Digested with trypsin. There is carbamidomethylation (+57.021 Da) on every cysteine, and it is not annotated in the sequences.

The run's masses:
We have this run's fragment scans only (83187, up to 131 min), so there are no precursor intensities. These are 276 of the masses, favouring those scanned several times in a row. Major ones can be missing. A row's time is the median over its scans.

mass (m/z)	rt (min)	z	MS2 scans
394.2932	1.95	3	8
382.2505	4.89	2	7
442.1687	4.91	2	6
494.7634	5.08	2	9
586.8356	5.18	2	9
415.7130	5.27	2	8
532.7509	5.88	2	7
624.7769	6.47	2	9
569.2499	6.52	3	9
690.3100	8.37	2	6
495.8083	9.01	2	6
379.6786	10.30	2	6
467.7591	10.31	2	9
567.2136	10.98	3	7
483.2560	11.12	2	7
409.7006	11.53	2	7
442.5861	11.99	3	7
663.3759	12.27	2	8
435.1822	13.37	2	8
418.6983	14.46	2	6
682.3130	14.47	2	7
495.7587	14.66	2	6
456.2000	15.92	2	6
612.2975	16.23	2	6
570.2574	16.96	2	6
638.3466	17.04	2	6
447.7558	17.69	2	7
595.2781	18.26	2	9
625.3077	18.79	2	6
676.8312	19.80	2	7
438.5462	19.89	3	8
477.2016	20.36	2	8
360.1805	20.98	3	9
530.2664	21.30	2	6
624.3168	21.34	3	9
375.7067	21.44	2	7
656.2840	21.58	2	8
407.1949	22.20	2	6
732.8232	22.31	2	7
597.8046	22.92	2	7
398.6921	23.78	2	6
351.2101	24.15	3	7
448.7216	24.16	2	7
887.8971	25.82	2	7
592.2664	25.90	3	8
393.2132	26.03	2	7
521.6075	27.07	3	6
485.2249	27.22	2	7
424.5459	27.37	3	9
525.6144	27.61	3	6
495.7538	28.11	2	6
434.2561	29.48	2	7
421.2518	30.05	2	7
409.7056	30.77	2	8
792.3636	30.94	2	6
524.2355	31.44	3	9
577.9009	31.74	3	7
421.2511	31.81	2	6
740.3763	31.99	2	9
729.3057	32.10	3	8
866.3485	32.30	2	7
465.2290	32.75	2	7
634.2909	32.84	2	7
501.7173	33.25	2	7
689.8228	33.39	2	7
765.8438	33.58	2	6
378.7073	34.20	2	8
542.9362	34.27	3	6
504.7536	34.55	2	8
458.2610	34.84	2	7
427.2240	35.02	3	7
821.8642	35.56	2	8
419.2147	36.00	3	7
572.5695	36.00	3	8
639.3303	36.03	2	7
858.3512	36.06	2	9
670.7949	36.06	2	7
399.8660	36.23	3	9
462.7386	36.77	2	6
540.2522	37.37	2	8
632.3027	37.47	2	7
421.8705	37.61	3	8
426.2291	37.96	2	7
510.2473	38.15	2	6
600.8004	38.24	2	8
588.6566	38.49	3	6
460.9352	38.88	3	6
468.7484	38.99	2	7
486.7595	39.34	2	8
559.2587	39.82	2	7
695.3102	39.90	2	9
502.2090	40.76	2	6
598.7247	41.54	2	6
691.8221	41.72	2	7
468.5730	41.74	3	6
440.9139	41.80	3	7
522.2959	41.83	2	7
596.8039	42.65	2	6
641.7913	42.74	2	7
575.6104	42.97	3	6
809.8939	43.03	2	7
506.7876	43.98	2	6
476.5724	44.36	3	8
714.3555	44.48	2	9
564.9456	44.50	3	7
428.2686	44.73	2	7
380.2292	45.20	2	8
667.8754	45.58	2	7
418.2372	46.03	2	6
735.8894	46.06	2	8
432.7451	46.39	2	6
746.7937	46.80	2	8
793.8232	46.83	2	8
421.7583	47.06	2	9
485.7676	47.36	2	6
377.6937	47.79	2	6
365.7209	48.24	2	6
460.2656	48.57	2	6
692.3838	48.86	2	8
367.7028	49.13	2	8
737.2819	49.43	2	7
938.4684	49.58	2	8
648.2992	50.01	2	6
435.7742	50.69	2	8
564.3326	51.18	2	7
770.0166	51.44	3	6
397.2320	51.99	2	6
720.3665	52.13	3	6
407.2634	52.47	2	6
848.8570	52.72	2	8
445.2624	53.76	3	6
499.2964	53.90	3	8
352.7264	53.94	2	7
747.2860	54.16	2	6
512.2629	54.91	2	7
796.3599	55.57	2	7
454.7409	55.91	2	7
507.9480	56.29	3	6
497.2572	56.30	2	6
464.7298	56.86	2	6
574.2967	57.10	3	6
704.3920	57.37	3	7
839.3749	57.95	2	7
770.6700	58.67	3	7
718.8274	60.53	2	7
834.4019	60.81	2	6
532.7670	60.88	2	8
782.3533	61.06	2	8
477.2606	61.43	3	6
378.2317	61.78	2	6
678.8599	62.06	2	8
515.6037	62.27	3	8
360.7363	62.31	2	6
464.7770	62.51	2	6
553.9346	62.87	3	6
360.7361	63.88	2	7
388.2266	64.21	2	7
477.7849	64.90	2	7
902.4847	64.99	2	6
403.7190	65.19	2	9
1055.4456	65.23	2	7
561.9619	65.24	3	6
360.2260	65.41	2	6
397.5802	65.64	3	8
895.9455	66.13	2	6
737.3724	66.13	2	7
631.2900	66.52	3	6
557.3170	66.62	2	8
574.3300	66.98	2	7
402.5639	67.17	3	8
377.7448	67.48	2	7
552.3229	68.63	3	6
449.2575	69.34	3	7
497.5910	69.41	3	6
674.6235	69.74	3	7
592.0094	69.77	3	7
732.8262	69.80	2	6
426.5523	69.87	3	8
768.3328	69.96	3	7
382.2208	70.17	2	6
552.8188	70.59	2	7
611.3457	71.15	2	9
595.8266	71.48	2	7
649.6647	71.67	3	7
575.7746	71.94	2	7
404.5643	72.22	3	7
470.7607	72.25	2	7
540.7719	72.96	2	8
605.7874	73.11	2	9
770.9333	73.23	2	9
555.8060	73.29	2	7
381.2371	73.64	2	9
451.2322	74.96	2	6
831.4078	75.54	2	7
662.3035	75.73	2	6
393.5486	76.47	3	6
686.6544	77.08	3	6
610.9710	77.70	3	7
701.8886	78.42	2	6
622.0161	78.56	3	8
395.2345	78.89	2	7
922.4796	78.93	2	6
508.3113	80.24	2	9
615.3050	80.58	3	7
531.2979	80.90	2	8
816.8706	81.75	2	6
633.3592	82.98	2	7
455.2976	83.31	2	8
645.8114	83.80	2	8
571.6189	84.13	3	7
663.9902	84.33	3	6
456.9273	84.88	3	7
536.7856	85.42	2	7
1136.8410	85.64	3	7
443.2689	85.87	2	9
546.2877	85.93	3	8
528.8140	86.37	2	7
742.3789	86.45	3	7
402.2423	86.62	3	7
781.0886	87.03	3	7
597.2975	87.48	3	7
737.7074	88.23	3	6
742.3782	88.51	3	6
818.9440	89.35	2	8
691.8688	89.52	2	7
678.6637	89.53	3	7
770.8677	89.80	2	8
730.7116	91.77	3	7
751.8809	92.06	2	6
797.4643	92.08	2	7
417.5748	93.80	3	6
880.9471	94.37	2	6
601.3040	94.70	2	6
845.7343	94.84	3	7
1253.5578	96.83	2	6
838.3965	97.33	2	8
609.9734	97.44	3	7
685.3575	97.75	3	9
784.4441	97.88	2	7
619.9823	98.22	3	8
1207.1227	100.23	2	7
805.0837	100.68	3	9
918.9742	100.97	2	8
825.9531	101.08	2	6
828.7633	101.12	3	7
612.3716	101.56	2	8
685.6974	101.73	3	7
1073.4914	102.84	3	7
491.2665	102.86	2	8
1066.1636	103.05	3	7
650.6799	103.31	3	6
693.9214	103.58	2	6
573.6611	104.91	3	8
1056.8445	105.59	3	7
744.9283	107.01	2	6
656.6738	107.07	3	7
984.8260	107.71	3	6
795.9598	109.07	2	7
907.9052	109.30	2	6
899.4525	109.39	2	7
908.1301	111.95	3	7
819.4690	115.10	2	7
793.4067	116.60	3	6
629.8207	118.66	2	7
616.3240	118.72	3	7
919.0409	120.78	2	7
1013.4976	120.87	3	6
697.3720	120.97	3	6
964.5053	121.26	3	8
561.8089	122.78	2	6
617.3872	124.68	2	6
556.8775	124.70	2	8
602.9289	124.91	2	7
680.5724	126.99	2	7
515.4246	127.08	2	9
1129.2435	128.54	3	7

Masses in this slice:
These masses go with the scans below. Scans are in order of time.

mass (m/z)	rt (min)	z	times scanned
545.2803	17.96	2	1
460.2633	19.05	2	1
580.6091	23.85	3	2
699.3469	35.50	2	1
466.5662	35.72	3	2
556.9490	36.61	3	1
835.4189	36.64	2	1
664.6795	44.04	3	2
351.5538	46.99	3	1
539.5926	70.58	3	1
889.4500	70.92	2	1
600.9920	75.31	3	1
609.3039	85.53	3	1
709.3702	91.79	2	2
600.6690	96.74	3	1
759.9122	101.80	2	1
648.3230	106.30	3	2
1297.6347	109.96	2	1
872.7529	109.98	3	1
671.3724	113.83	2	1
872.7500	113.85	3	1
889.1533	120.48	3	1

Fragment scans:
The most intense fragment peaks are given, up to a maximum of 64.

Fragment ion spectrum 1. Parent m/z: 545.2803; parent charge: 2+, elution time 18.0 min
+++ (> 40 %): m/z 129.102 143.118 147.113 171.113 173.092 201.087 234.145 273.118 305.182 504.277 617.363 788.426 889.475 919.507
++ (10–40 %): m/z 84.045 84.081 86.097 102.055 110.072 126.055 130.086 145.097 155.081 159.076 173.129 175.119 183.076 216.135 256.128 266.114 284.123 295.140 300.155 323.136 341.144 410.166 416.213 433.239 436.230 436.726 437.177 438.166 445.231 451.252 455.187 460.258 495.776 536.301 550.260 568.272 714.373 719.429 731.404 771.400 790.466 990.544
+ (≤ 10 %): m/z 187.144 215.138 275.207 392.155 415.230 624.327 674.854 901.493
Peptide call: EATGNLAQASK [0.99]
Fragment ions: immonium E-H2O at 84.045; immonium K-NH3 at 84.081; immonium L/I at 86.097; a1+ at 102.055; y1-H2O+ at 129.102; y1-NH3+ at 130.086; y1+ at 147.113; int(TG) at 159.076; a2+ at 173.092; b2-H2O+ at 183.076; b2+ at 201.087; y2-H2O+ at 216.135; y2+ at 234.145; int(TGN) at 273.118; b3-H2O+ at 284.123; y3+ at 305.182; b4-H2O+ at 341.144; y4-H2O+ at 415.230; y4-NH3+ at 416.213; y4+ at 433.239; y9-H2O++ at 436.230; y9-NH3++ at 436.726; b5-H2O+ at 455.187; y5+ at 504.277; b6-H2O+ at 568.272; y6+ at 617.363; y7-NH3+ at 714.373; y7+ at 731.404; y8-NH3+ at 771.400; y8+ at 788.426; y9+ at 889.475
Probable second peptide in the scan: VAEATELTKK/2 at m/z 545.31, with b2+ at 171.113; y2+ at 275.207; b3+ at 300.155; y6+ at 719.429; y7+ at 790.466; y8+ at 919.507; y9+ at 990.544

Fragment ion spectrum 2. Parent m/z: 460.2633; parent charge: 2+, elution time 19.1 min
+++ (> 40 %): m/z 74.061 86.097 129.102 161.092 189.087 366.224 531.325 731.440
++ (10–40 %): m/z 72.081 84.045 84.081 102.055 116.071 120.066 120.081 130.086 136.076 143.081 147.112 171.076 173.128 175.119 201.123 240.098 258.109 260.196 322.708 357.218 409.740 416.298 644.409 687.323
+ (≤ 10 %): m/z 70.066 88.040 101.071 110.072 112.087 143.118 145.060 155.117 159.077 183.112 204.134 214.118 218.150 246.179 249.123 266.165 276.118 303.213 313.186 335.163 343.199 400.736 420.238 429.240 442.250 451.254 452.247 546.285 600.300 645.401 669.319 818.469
Peptide call: TSSIDLKR [0.99]
Fragment ions: a1+ at 74.061; immonium K-NH3 at 84.081; immonium L/I at 86.097; immonium D at 88.040; immonium R-NH3 at 112.087; a2+ at 161.092; b2-H2O+ at 171.076; int(SI-CO) at 173.128; y1+ at 175.119; int(SI-H2O) at 183.112; b2+ at 189.087; int(SI) at 201.123; b3-H2O+ at 258.109; y4++ at 266.165; b3+ at 276.118; y2+ at 303.213; y5++ at 322.708; y6-H2O++ at 357.218; y6++ at 366.224; y7-H2O++ at 400.736; y7++ at 409.740; y3+ at 416.298; precursor-H2O++ at 451.254; y4+ at 531.325; y5+ at 644.409; y6+ at 731.440; y7+ at 818.469

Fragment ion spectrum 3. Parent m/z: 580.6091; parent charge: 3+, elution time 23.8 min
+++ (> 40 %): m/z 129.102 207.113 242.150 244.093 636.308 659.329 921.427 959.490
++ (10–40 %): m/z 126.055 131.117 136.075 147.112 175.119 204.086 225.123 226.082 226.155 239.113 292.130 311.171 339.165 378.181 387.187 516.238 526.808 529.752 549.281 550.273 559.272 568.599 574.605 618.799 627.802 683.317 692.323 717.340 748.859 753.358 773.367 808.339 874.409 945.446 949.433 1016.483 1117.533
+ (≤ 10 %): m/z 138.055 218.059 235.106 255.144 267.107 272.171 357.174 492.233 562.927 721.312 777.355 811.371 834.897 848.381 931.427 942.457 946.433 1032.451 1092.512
Peptide call: AYGMPKETEEEKAEK [0.99]
Fragment ions: y1-H2O+ at 129.102; immonium Y at 136.075; y1+ at 147.112; a2+ at 207.113; b2+ at 235.106; b3+ at 292.130; int(EEK) at 387.187; precursor-H2O+++ at 574.605; y11++ at 659.329; y13++ at 753.358; b7+ at 777.355; y14++ at 834.897; y8-H2O+ at 945.446; y8-NH3+ at 946.433; y9+ at 1092.512

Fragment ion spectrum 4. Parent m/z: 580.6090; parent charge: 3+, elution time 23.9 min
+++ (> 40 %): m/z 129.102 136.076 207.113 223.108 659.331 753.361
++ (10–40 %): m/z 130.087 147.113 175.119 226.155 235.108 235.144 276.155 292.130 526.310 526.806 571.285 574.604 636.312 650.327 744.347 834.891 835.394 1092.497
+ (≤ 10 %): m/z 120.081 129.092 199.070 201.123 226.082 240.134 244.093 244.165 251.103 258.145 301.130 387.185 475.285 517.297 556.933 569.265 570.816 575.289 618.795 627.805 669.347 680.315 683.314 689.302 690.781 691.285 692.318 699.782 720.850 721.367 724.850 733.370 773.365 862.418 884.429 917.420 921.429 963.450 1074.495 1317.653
The same precursor as scan 3 and at about the same time. Recurring here: that scan's b2+, b3+, y1+, y9+, y11++, y13++ and y14++.
Peptide call: AYGMPKETEEEKAEK [0.99]
Fragment ions: y1-H2O+ at 129.102; y1-NH3+ at 130.087; immonium Y at 136.076; y1+ at 147.113; a2+ at 207.113; int(PK) at 226.155; b2+ at 235.108; y2-H2O+ at 258.145; y2+ at 276.155; b3+ at 292.130; int(EEK) at 387.185; y4+ at 475.285; y14+++ at 556.933; precursor-H2O+++ at 574.604; y11-H2O++ at 650.327; y11++ at 659.331; y12++ at 724.850; y6+ at 733.370; y13-H2O++ at 744.347; y13++ at 753.361; y14++ at 834.891; y14++ isotope at 835.394; y7+ at 862.418; y9-H2O+ at 1074.495; y9+ at 1092.497; y11+ at 1317.653

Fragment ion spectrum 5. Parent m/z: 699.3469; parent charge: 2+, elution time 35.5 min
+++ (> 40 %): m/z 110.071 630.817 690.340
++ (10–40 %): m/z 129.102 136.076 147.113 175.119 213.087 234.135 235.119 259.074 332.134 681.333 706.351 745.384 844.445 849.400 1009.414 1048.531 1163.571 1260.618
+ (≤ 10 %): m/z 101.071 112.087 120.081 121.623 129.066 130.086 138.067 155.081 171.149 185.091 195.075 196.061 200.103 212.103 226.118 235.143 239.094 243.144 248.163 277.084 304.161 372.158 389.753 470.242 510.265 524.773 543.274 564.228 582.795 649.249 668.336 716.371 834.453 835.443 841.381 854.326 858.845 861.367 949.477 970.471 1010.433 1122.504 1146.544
Peptide call: HPDVDKMVEATR [0.99]
Fragment ions: immonium H at 110.071; immonium R-NH3 at 112.087; y1+ at 175.119; int(PD-CO) at 185.091; int(PD) at 213.087; b2+ at 235.119; b3-H2O+ at 332.134; y9++ at 524.773; y11++ at 630.817; precursor-H2O++ at 690.340; y6+ at 706.351; y7+ at 834.453; y8+ at 949.477; y9+ at 1048.531; b10+ at 1122.504; y10-NH3+ at 1146.544; y10+ at 1163.571; y11+ at 1260.618

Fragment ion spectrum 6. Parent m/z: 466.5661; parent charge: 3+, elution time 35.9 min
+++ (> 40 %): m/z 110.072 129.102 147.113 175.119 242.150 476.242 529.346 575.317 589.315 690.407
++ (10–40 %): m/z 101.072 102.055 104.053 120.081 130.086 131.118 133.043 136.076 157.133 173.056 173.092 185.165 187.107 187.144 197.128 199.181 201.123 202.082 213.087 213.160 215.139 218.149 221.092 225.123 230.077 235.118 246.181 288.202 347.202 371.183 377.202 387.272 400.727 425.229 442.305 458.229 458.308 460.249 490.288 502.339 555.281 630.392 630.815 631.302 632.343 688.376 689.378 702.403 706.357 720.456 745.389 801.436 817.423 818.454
Same neutral mass as scan 5, at another charge and at about the same time. Shared peaks include scan 5's b2+, y1+, y6+ and y11++.
Peptide call: HPDVDKMVEATR [0.99]
Fragment ions: immonium E at 102.055; immonium M at 104.053; immonium H at 110.072; y1+ at 175.119; b2+ at 235.118; y3+ at 347.202; y4-H2O+ at 458.229; y4+ at 476.242; y5+ at 575.317; y11++ at 630.815; y6+ at 706.357; y7-NH3+ at 817.423

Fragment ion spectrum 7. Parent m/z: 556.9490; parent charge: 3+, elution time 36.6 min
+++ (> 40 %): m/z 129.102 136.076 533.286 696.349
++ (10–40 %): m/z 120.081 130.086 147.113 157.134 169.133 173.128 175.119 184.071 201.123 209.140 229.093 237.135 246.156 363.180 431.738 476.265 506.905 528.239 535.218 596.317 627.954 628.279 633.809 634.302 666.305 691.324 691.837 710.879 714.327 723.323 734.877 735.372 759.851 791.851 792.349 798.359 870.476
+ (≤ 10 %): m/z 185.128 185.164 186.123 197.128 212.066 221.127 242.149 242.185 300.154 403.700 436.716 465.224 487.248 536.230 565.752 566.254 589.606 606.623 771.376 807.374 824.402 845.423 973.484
Peptide call: KLTKDDGSQYGLGMR [0.99]
Fragment ions: immonium Y at 136.076; y1+ at 175.119; b2+ at 242.185; y3+ at 363.180; y4+ at 476.265; b9++ at 487.248; y5+ at 533.286; y6+ at 696.349; y13++ at 714.327; y7-NH3+ at 807.374; y7+ at 824.402; b8+ at 845.423; b9+ at 973.484

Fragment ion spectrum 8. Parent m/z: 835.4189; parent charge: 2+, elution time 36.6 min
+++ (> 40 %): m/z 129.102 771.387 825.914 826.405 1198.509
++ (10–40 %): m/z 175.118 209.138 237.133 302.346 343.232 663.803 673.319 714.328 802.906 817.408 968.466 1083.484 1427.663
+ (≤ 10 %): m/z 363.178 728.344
Peptide call: KLTKDDGSQYGLGMR picked at isotope +1 [0.99]
Fragment ions: y1+ at 175.118; b3+ at 343.232; y3+ at 363.178; y12++ at 663.803; y13++ at 714.328; precursor-H2O++ at 825.914; precursor-NH3++ at 826.405; y9+ at 968.466; y10+ at 1083.484; y11+ at 1198.509; y13+ at 1427.663

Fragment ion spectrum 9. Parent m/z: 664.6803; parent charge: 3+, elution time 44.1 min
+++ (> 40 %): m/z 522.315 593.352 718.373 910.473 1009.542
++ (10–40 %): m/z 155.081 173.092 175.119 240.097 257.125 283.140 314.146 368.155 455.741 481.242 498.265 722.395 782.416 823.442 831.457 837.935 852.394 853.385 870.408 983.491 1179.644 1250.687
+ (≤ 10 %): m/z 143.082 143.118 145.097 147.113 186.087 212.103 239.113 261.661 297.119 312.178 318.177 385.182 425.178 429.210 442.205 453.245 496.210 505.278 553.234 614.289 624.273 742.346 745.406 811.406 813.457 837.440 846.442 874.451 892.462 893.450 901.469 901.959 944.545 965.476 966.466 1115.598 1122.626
Peptide call: ATQQGQQAGIVSTEAPIHR [0.99]
Fragment ions: a2+ at 145.097; b2-H2O+ at 155.081; b2+ at 173.092; y1+ at 175.119; int(QG) at 186.087; int(QQ) at 257.125; y4++ at 261.661; b3-H2O+ at 283.140; y2+ at 312.178; int(QQG) at 314.146; int(GQQA) at 385.182; b4+ at 429.210; int(QQGQ) at 442.205; y8++ at 455.741; y9++ at 505.278; y4+ at 522.315; y5+ at 593.352; b6+ at 614.289; y6+ at 722.395; b7+ at 742.346; y15++ at 782.416; y7+ at 823.442; y16-H2O++ at 837.440; y16-NH3++ at 837.935; y16++ at 846.442; b9-H2O+ at 852.394; b9-NH3+ at 853.385; b9+ at 870.408; y8-H2O+ at 892.462; y8-NH3+ at 893.450; y17-H2O++ at 901.469; y17-NH3++ at 901.959; y8+ at 910.473; b10-H2O+ at 965.476; b10-NH3+ at 966.466; b10+ at 983.491; y9+ at 1009.542; y10+ at 1122.626; y11+ at 1179.644; y12+ at 1250.687

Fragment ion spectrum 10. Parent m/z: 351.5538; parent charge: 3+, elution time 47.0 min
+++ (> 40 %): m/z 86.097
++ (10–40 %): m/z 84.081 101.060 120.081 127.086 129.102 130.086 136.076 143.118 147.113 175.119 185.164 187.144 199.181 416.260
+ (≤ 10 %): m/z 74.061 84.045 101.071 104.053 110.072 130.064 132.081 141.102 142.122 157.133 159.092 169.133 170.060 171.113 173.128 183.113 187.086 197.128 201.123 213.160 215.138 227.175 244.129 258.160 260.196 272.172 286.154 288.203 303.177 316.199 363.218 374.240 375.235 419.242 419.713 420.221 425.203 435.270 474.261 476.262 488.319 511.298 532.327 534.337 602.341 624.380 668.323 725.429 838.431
Peptide call: TIITIHNLK [0.99]
Fragment ions: y1++ at 74.061; immonium K-NH3 at 84.081; immonium L/I at 86.097; immonium H at 110.072; y1-H2O+ at 129.102; y1-NH3+ at 130.086; y1+ at 147.113; a2+ at 187.144; b2-H2O+ at 197.128; b2+ at 215.138; y2+ at 260.196; y6++ at 363.218; y3+ at 374.240; y4+ at 511.298; y5+ at 624.380; y6+ at 725.429

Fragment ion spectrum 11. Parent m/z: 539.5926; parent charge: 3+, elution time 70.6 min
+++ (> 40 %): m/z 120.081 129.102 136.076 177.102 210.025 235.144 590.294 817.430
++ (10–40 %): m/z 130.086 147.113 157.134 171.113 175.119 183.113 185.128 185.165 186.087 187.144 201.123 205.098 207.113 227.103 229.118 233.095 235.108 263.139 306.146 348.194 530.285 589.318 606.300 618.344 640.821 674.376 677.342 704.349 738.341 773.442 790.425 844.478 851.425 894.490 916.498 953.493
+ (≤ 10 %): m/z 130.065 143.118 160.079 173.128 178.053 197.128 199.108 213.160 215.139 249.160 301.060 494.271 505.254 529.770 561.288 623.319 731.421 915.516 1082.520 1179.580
Peptide call: GFMTPEYICKVDR picked at isotope +1 [0.99]
Fragment ions: immonium F at 120.081; immonium Y at 136.076; y1+ at 175.119; a2+ at 177.102; b2+ at 205.098; y9++ at 590.294; y10++ at 640.821; y5+ at 677.342; y6+ at 790.425; y7+ at 953.493; y8+ at 1082.520; y9+ at 1179.580

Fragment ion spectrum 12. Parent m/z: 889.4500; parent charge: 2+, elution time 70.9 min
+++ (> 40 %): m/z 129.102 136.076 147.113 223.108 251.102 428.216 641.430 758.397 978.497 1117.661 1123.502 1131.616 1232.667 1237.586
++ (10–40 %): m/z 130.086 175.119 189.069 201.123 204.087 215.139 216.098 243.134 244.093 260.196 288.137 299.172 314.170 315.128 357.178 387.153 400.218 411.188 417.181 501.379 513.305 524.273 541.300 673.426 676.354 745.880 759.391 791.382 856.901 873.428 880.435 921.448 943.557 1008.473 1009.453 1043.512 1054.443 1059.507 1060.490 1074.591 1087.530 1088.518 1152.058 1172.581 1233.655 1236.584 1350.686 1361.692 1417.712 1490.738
Peptide call: MGVEETGMGNVGDKILK [0.90]
Fragment ions: y1-H2O+ at 129.102; y1-NH3+ at 130.086; y1+ at 147.113; b2+ at 189.069; y2+ at 260.196; b3+ at 288.137; int(VGDK) at 400.218; b4+ at 417.181; y4+ at 501.379; y6+ at 673.426; y14++ at 745.880; precursor-H2O++ at 880.435; y9+ at 943.557; y10+ at 1074.591; y11+ at 1131.616; y12+ at 1232.667; y13+ at 1361.692; y14+ at 1490.738

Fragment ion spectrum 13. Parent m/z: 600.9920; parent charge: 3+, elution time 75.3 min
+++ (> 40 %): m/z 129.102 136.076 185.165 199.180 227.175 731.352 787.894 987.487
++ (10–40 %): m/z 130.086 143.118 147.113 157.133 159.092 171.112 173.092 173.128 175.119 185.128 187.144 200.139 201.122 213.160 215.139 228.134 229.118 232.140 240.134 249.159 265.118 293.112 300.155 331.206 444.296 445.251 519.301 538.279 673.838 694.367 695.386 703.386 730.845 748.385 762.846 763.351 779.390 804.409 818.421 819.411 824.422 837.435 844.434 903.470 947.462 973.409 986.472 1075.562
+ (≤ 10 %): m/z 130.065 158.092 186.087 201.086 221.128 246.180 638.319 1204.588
Peptide call: IILDAAEKEDCVIVGR [0.99]
Fragment ions: y1-NH3+ at 158.092; y1+ at 175.119; a2+ at 199.180; b2+ at 227.175; y2+ at 232.140; int(LDA) at 300.155; y3+ at 331.206; y4+ at 444.296; y9++ at 538.279; y11++ at 638.319; y12++ at 673.838; y6+ at 703.386; y13++ at 731.352; y14-NH3++ at 779.390; y14++ at 787.894; y7+ at 818.421; y15++ at 844.434; y8+ at 947.462; y9+ at 1075.562; y10+ at 1204.588

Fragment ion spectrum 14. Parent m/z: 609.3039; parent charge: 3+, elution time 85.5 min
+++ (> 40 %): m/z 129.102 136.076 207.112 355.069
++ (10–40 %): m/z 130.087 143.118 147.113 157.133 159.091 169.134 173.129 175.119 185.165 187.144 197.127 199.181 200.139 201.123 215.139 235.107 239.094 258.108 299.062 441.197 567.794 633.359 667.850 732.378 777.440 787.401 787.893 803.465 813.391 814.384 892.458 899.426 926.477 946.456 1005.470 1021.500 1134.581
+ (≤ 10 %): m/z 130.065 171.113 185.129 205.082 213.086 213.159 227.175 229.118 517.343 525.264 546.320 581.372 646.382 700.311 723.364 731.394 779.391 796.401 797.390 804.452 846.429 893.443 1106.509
Peptide call: AYQETVLEDMETLRK [0.99]
Fragment ions: y1-H2O+ at 129.102; y1-NH3+ at 130.087; immonium Y at 136.076; y1+ at 147.113; int(TV-CO) at 173.129; int(VL-CO) at 185.165; int(TL-CO) at 187.144; int(TL-H2O) at 197.127; y3-NH3++ at 200.139; int(TV) at 201.123; a2+ at 207.112; int(VL) at 213.159; int(TL) at 215.139; b2+ at 235.107; int(QE) at 258.108; y4+ at 517.343; y9++ at 567.794; y5+ at 646.382; y11++ at 667.850; y12-H2O++ at 723.364; y12++ at 732.378; y6+ at 777.440; b7-H2O+ at 787.401; y13-NH3++ at 787.893; y13++ at 796.401; y7+ at 892.458; y8+ at 1021.500; y9+ at 1134.581

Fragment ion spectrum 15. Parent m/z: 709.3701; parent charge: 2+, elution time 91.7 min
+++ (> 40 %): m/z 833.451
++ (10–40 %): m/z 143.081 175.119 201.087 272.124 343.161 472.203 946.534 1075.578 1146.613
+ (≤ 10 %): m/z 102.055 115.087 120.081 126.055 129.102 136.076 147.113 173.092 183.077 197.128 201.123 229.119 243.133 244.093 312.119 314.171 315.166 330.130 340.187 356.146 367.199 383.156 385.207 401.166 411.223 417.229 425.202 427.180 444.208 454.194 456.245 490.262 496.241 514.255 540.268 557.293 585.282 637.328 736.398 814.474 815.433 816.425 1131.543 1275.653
Peptide call: AAEAEIPVFTVDR [0.99]
Fragment ions: immonium E at 102.055; a2+ at 115.087; immonium F at 120.081; b2+ at 143.081; int(AE-CO) at 173.092; y1+ at 175.119; int(AE-H2O) at 183.077; int(PV) at 197.128; int(AE) at 201.087; int(TV) at 201.123; int(EI) at 243.133; b3+ at 272.124; int(EAE-H2O) at 312.119; int(AEI) at 314.171; a4+ at 315.166; int(EAE) at 330.130; int(EIP) at 340.187; b4+ at 343.161; int(AEAE) at 401.166; int(AEIP) at 411.223; y7++ at 417.229; a5+ at 444.208; b5-H2O+ at 454.194; b5+ at 472.203; y4+ at 490.262; a6+ at 557.293; b6+ at 585.282; y5+ at 637.328; y6+ at 736.398; y7-H2O+ at 815.433; y7-NH3+ at 816.425; y7+ at 833.451; y8+ at 946.534; y9+ at 1075.578; y10+ at 1146.613; y11+ at 1275.653

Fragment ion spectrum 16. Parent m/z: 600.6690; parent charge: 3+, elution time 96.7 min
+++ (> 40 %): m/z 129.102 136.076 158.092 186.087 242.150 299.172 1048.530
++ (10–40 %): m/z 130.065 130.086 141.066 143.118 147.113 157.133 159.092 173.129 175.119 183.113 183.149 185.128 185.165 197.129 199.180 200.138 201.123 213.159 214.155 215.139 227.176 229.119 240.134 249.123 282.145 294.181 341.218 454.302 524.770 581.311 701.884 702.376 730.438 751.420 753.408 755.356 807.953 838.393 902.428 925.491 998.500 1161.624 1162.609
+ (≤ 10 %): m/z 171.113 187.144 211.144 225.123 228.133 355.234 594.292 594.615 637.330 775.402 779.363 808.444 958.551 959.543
Peptide call: NAIVLQLPIGKEDDFK [0.99]
Fragment ions: y1-H2O+ at 129.102; y1-NH3+ at 130.086; y1+ at 147.113; a2+ at 158.092; b2+ at 186.087; b3-NH3+ at 282.145; y2+ at 294.181; b3+ at 299.172; int(VLQ) at 341.218; int(LQL) at 355.234; int(IVLQ) at 454.302; y9++ at 524.770; y10++ at 581.311; y12++ at 701.884; y13++ at 751.420; y14++ at 807.953; y7+ at 838.393; y9+ at 1048.530; y10+ at 1161.624

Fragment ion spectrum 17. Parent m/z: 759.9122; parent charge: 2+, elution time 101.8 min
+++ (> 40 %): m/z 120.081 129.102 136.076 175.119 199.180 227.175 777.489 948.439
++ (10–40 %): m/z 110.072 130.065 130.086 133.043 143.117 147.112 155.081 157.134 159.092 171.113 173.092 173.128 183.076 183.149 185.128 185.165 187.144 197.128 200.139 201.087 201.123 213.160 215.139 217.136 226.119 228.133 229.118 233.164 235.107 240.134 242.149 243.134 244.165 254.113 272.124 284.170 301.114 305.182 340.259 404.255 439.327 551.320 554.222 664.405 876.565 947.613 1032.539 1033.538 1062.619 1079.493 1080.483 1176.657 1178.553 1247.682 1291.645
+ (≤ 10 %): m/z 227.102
Peptide call: EAAANDAVILFVGTK [0.99]
Fragment ions: immonium F at 120.081; y1-H2O+ at 129.102; y1-NH3+ at 130.086; y1+ at 147.112; a2+ at 173.092; b2-H2O+ at 183.076; b2+ at 201.087; b3-H2O+ at 254.113; b3+ at 272.124; int(AND) at 301.114; y3+ at 305.182; y4+ at 404.255; y5+ at 551.320; b6-H2O+ at 554.222; y6+ at 664.405; y7+ at 777.489; y8+ at 876.565; y10+ at 1062.619; y11+ at 1176.657; y12+ at 1247.682

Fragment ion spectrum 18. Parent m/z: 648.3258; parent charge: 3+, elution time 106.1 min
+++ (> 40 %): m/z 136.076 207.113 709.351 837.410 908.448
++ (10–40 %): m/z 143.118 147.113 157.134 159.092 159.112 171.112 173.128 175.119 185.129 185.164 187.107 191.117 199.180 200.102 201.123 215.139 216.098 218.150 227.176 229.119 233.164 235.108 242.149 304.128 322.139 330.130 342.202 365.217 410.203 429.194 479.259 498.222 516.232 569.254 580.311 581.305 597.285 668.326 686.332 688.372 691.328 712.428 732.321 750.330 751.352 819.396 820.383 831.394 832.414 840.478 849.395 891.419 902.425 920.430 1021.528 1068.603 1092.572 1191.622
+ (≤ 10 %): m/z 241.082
Peptide call: AYSVEEAVALAQETNFAK picked at isotope +2 [0.99]
Fragment ions: immonium Y at 136.076; int(AV-CO) at 143.118; y1+ at 147.113; int(AL-CO) at 157.134; int(SV-CO) at 159.112; int(AV) at 171.112; int(AL) at 185.129; int(SV) at 187.107; int(AQ) at 200.102; y2-NH3+ at 201.123; a2+ at 207.113; int(TN) at 216.098; y2+ at 218.150; int(VE) at 229.119; b2+ at 235.108; int(AVA) at 242.149; b3-H2O+ at 304.128; b3+ at 322.139; int(EEA) at 330.130; y3+ at 365.217; y7-H2O++ at 410.203; y4+ at 479.259; y5+ at 580.311; y6-H2O+ at 691.328; y6+ at 709.351; b7-H2O+ at 732.321; b7+ at 750.330; y7-H2O+ at 819.396; y7-NH3+ at 820.383; b8-H2O+ at 831.394; y7+ at 837.410; b8+ at 849.395; y8-NH3+ at 891.419; b9-H2O+ at 902.425; y8+ at 908.448; b9+ at 920.430; y9+ at 1021.528; y10+ at 1092.572; y11+ at 1191.622

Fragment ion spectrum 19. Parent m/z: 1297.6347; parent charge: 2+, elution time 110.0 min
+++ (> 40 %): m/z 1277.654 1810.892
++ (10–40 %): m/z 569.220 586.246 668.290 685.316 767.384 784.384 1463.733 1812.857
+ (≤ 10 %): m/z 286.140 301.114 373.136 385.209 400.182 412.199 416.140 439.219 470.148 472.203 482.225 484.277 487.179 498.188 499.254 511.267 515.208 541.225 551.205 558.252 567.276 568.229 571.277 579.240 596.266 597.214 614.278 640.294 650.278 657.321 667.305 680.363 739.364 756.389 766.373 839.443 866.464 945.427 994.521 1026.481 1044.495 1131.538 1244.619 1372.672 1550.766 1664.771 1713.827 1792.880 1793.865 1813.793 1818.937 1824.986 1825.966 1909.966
Peptide call: VVNGEDAVPYSWPWQVSLQYEK [0.99]
Fragment ions: int(DAV) at 286.140; int(NGE) at 301.114; int(GEDA) at 373.136; int(VNGE) at 400.182; int(PWQ) at 412.199; int(NGED) at 416.140; y3+ at 439.219; b5-NH3+ at 482.225; b5+ at 499.254; int(PWQV) at 511.267; y4+ at 567.276; b6-H2O+ at 596.266; b6+ at 614.278; a7+ at 657.321; b7-H2O+ at 667.305; b7-NH3+ at 668.290; y5+ at 680.363; b7+ at 685.316; a8+ at 756.389; b8-H2O+ at 766.373; b8+ at 784.384; y7+ at 866.464; y8+ at 994.521; b10-H2O+ at 1026.481; b10+ at 1044.495; b11+ at 1131.538; y10+ at 1277.654; y11+ at 1463.733; y12+ at 1550.766; y13+ at 1713.827; y14-H2O+ at 1792.880; y14-NH3+ at 1793.865; y14+ at 1810.892; y15+ at 1909.966

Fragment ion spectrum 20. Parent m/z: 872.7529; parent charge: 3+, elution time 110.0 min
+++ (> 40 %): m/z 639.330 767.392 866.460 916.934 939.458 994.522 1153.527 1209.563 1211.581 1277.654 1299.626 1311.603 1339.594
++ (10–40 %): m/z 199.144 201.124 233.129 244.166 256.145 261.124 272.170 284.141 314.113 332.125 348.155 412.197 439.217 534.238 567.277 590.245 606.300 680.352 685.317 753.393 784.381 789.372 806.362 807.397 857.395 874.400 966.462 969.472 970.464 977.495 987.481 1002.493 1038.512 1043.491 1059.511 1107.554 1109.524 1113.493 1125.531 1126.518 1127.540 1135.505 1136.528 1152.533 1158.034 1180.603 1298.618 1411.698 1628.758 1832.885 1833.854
Peptide call: not identified

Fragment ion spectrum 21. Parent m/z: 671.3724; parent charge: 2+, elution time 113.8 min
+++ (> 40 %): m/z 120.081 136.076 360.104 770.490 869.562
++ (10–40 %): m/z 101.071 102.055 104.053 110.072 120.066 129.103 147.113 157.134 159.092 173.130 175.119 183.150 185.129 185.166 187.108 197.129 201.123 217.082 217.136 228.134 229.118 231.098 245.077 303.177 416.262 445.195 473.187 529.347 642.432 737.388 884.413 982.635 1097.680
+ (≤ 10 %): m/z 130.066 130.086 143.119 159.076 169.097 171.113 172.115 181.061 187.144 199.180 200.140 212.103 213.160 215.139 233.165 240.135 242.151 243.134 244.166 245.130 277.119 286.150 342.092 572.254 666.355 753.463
Peptide call: DEDLVQLLLQR [0.99]
Fragment ions: immonium Q at 101.071; immonium E at 102.055; y1+ at 175.119; int(LV-CO) at 185.166; int(VQ-CO) at 200.140; int(DL-CO) at 201.123; int(LV) at 213.160; a2+ at 217.082; int(VQ) at 228.134; int(DL) at 229.118; int(QL) at 242.151; b2+ at 245.077; y2-NH3+ at 286.150; y2+ at 303.177; b3-H2O+ at 342.092; b3+ at 360.104; y3+ at 416.262; a4+ at 445.195; b4+ at 473.187; y4+ at 529.347; b5+ at 572.254; y5+ at 642.432; y6-NH3+ at 753.463; y6+ at 770.490; y7+ at 869.562; y8+ at 982.635; y9+ at 1097.680

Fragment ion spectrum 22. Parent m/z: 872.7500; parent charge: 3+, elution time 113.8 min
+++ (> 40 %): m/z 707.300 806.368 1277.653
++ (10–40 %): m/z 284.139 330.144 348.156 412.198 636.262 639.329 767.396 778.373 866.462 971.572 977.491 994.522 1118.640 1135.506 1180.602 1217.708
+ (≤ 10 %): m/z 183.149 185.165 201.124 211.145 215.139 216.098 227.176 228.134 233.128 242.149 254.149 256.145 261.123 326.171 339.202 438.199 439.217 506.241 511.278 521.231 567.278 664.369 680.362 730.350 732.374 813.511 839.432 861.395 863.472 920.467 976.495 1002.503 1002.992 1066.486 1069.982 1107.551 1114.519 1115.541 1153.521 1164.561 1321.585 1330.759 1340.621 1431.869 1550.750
Relative to scan 19, this peptide measures about 21.97 Da heavier. Shared peaks include scan 19's y3+, y4+, y5+, y7+, y8+, y10+ and y12+. Moved by the same mass: scan 19's b5+ to 521.231, b6+ to 636.262, b7+ to 707.300, b8+ to 806.368, b10+ to 1066.486.
Peptide call: VVNGEDAVPYSWPWQVSLQYEK plus a sodium ion in place of a proton (+21.982 Da), site not determined [0.90]
Fragment ions: int(SL) at 201.124; int(QV) at 228.134; int(PY-CO) at 233.128; int(LQ) at 242.149; int(PY) at 261.123; y4++ at 284.139; int(PYS-H2O) at 330.144; int(PYS) at 348.156; int(PWQ) at 412.198; y3+ at 439.217; b5+ at 521.231; y4+ at 567.278; b6+ at 636.262; y10++ at 639.329; y5+ at 680.362; b7+ at 707.300; y11++ at 732.374; y6+ at 767.396; a8+ at 778.373; b8+ at 806.368; y7+ at 866.462; y8-NH3+ at 977.491; y8+ at 994.522; b10+ at 1066.486; b11-H2O+ at 1135.506; b11+ at 1153.521; y9+ at 1180.602; y10+ at 1277.653; b12-H2O+ at 1321.585; y12+ at 1550.750

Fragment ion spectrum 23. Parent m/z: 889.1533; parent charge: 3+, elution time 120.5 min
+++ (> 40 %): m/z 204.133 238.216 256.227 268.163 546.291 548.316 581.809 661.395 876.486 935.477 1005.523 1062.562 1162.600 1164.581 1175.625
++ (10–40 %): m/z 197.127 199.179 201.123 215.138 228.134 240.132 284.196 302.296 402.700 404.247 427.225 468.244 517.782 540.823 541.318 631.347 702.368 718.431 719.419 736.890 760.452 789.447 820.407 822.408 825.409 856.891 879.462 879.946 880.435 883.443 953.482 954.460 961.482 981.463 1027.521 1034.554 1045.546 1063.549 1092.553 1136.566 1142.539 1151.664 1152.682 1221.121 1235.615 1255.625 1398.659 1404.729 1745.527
Peptide call: APVPGGGGASALVGAVGTALGNMVGSLTVGK [0.90]
Fragment ions: y2+ at 204.133; int(VGA) at 228.134; b3+ at 268.163; int(ALV) at 284.196; y4+ at 404.247; y7+ at 661.395; y8+ at 760.452; b11+ at 822.408; b12+ at 935.477; y10+ at 1005.523; b13+ at 1034.554; y11-NH3+ at 1045.546; y11+ at 1062.562; b15+ at 1162.600; y12+ at 1175.625; y15+ at 1404.729

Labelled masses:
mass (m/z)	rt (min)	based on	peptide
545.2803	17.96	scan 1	EATGNLAQASK
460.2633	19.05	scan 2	TSSIDLKR
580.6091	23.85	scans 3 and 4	AYGMPKETEEEKAEK
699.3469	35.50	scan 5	HPDVDKMVEATR
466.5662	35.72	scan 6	HPDVDKMVEATR
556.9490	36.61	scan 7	KLTKDDGSQYGLGMR
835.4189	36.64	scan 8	KLTKDDGSQYGLGMR picked at isotope +1
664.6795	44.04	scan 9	ATQQGQQAGIVSTEAPIHR
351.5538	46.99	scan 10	TIITIHNLK
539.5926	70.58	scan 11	GFMTPEYICKVDR picked at isotope +1
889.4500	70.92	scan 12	MGVEETGMGNVGDKILK
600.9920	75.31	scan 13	IILDAAEKEDCVIVGR
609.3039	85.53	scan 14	AYQETVLEDMETLRK
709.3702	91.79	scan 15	AAEAEIPVFTVDR
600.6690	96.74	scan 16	NAIVLQLPIGKEDDFK
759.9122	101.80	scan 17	EAAANDAVILFVGTK
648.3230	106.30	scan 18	AYSVEEAVALAQETNFAK picked at isotope +2
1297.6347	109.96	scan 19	VVNGEDAVPYSWPWQVSLQYEK
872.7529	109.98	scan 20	unknown
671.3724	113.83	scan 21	DEDLVQLLLQR
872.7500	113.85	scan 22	VVNGEDAVPYSWPWQVSLQYEK plus a sodium ion in place of a proton (+21.982 Da), site not determined
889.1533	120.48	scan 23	APVPGGGGASALVGAVGTALGNMVGSLTVGK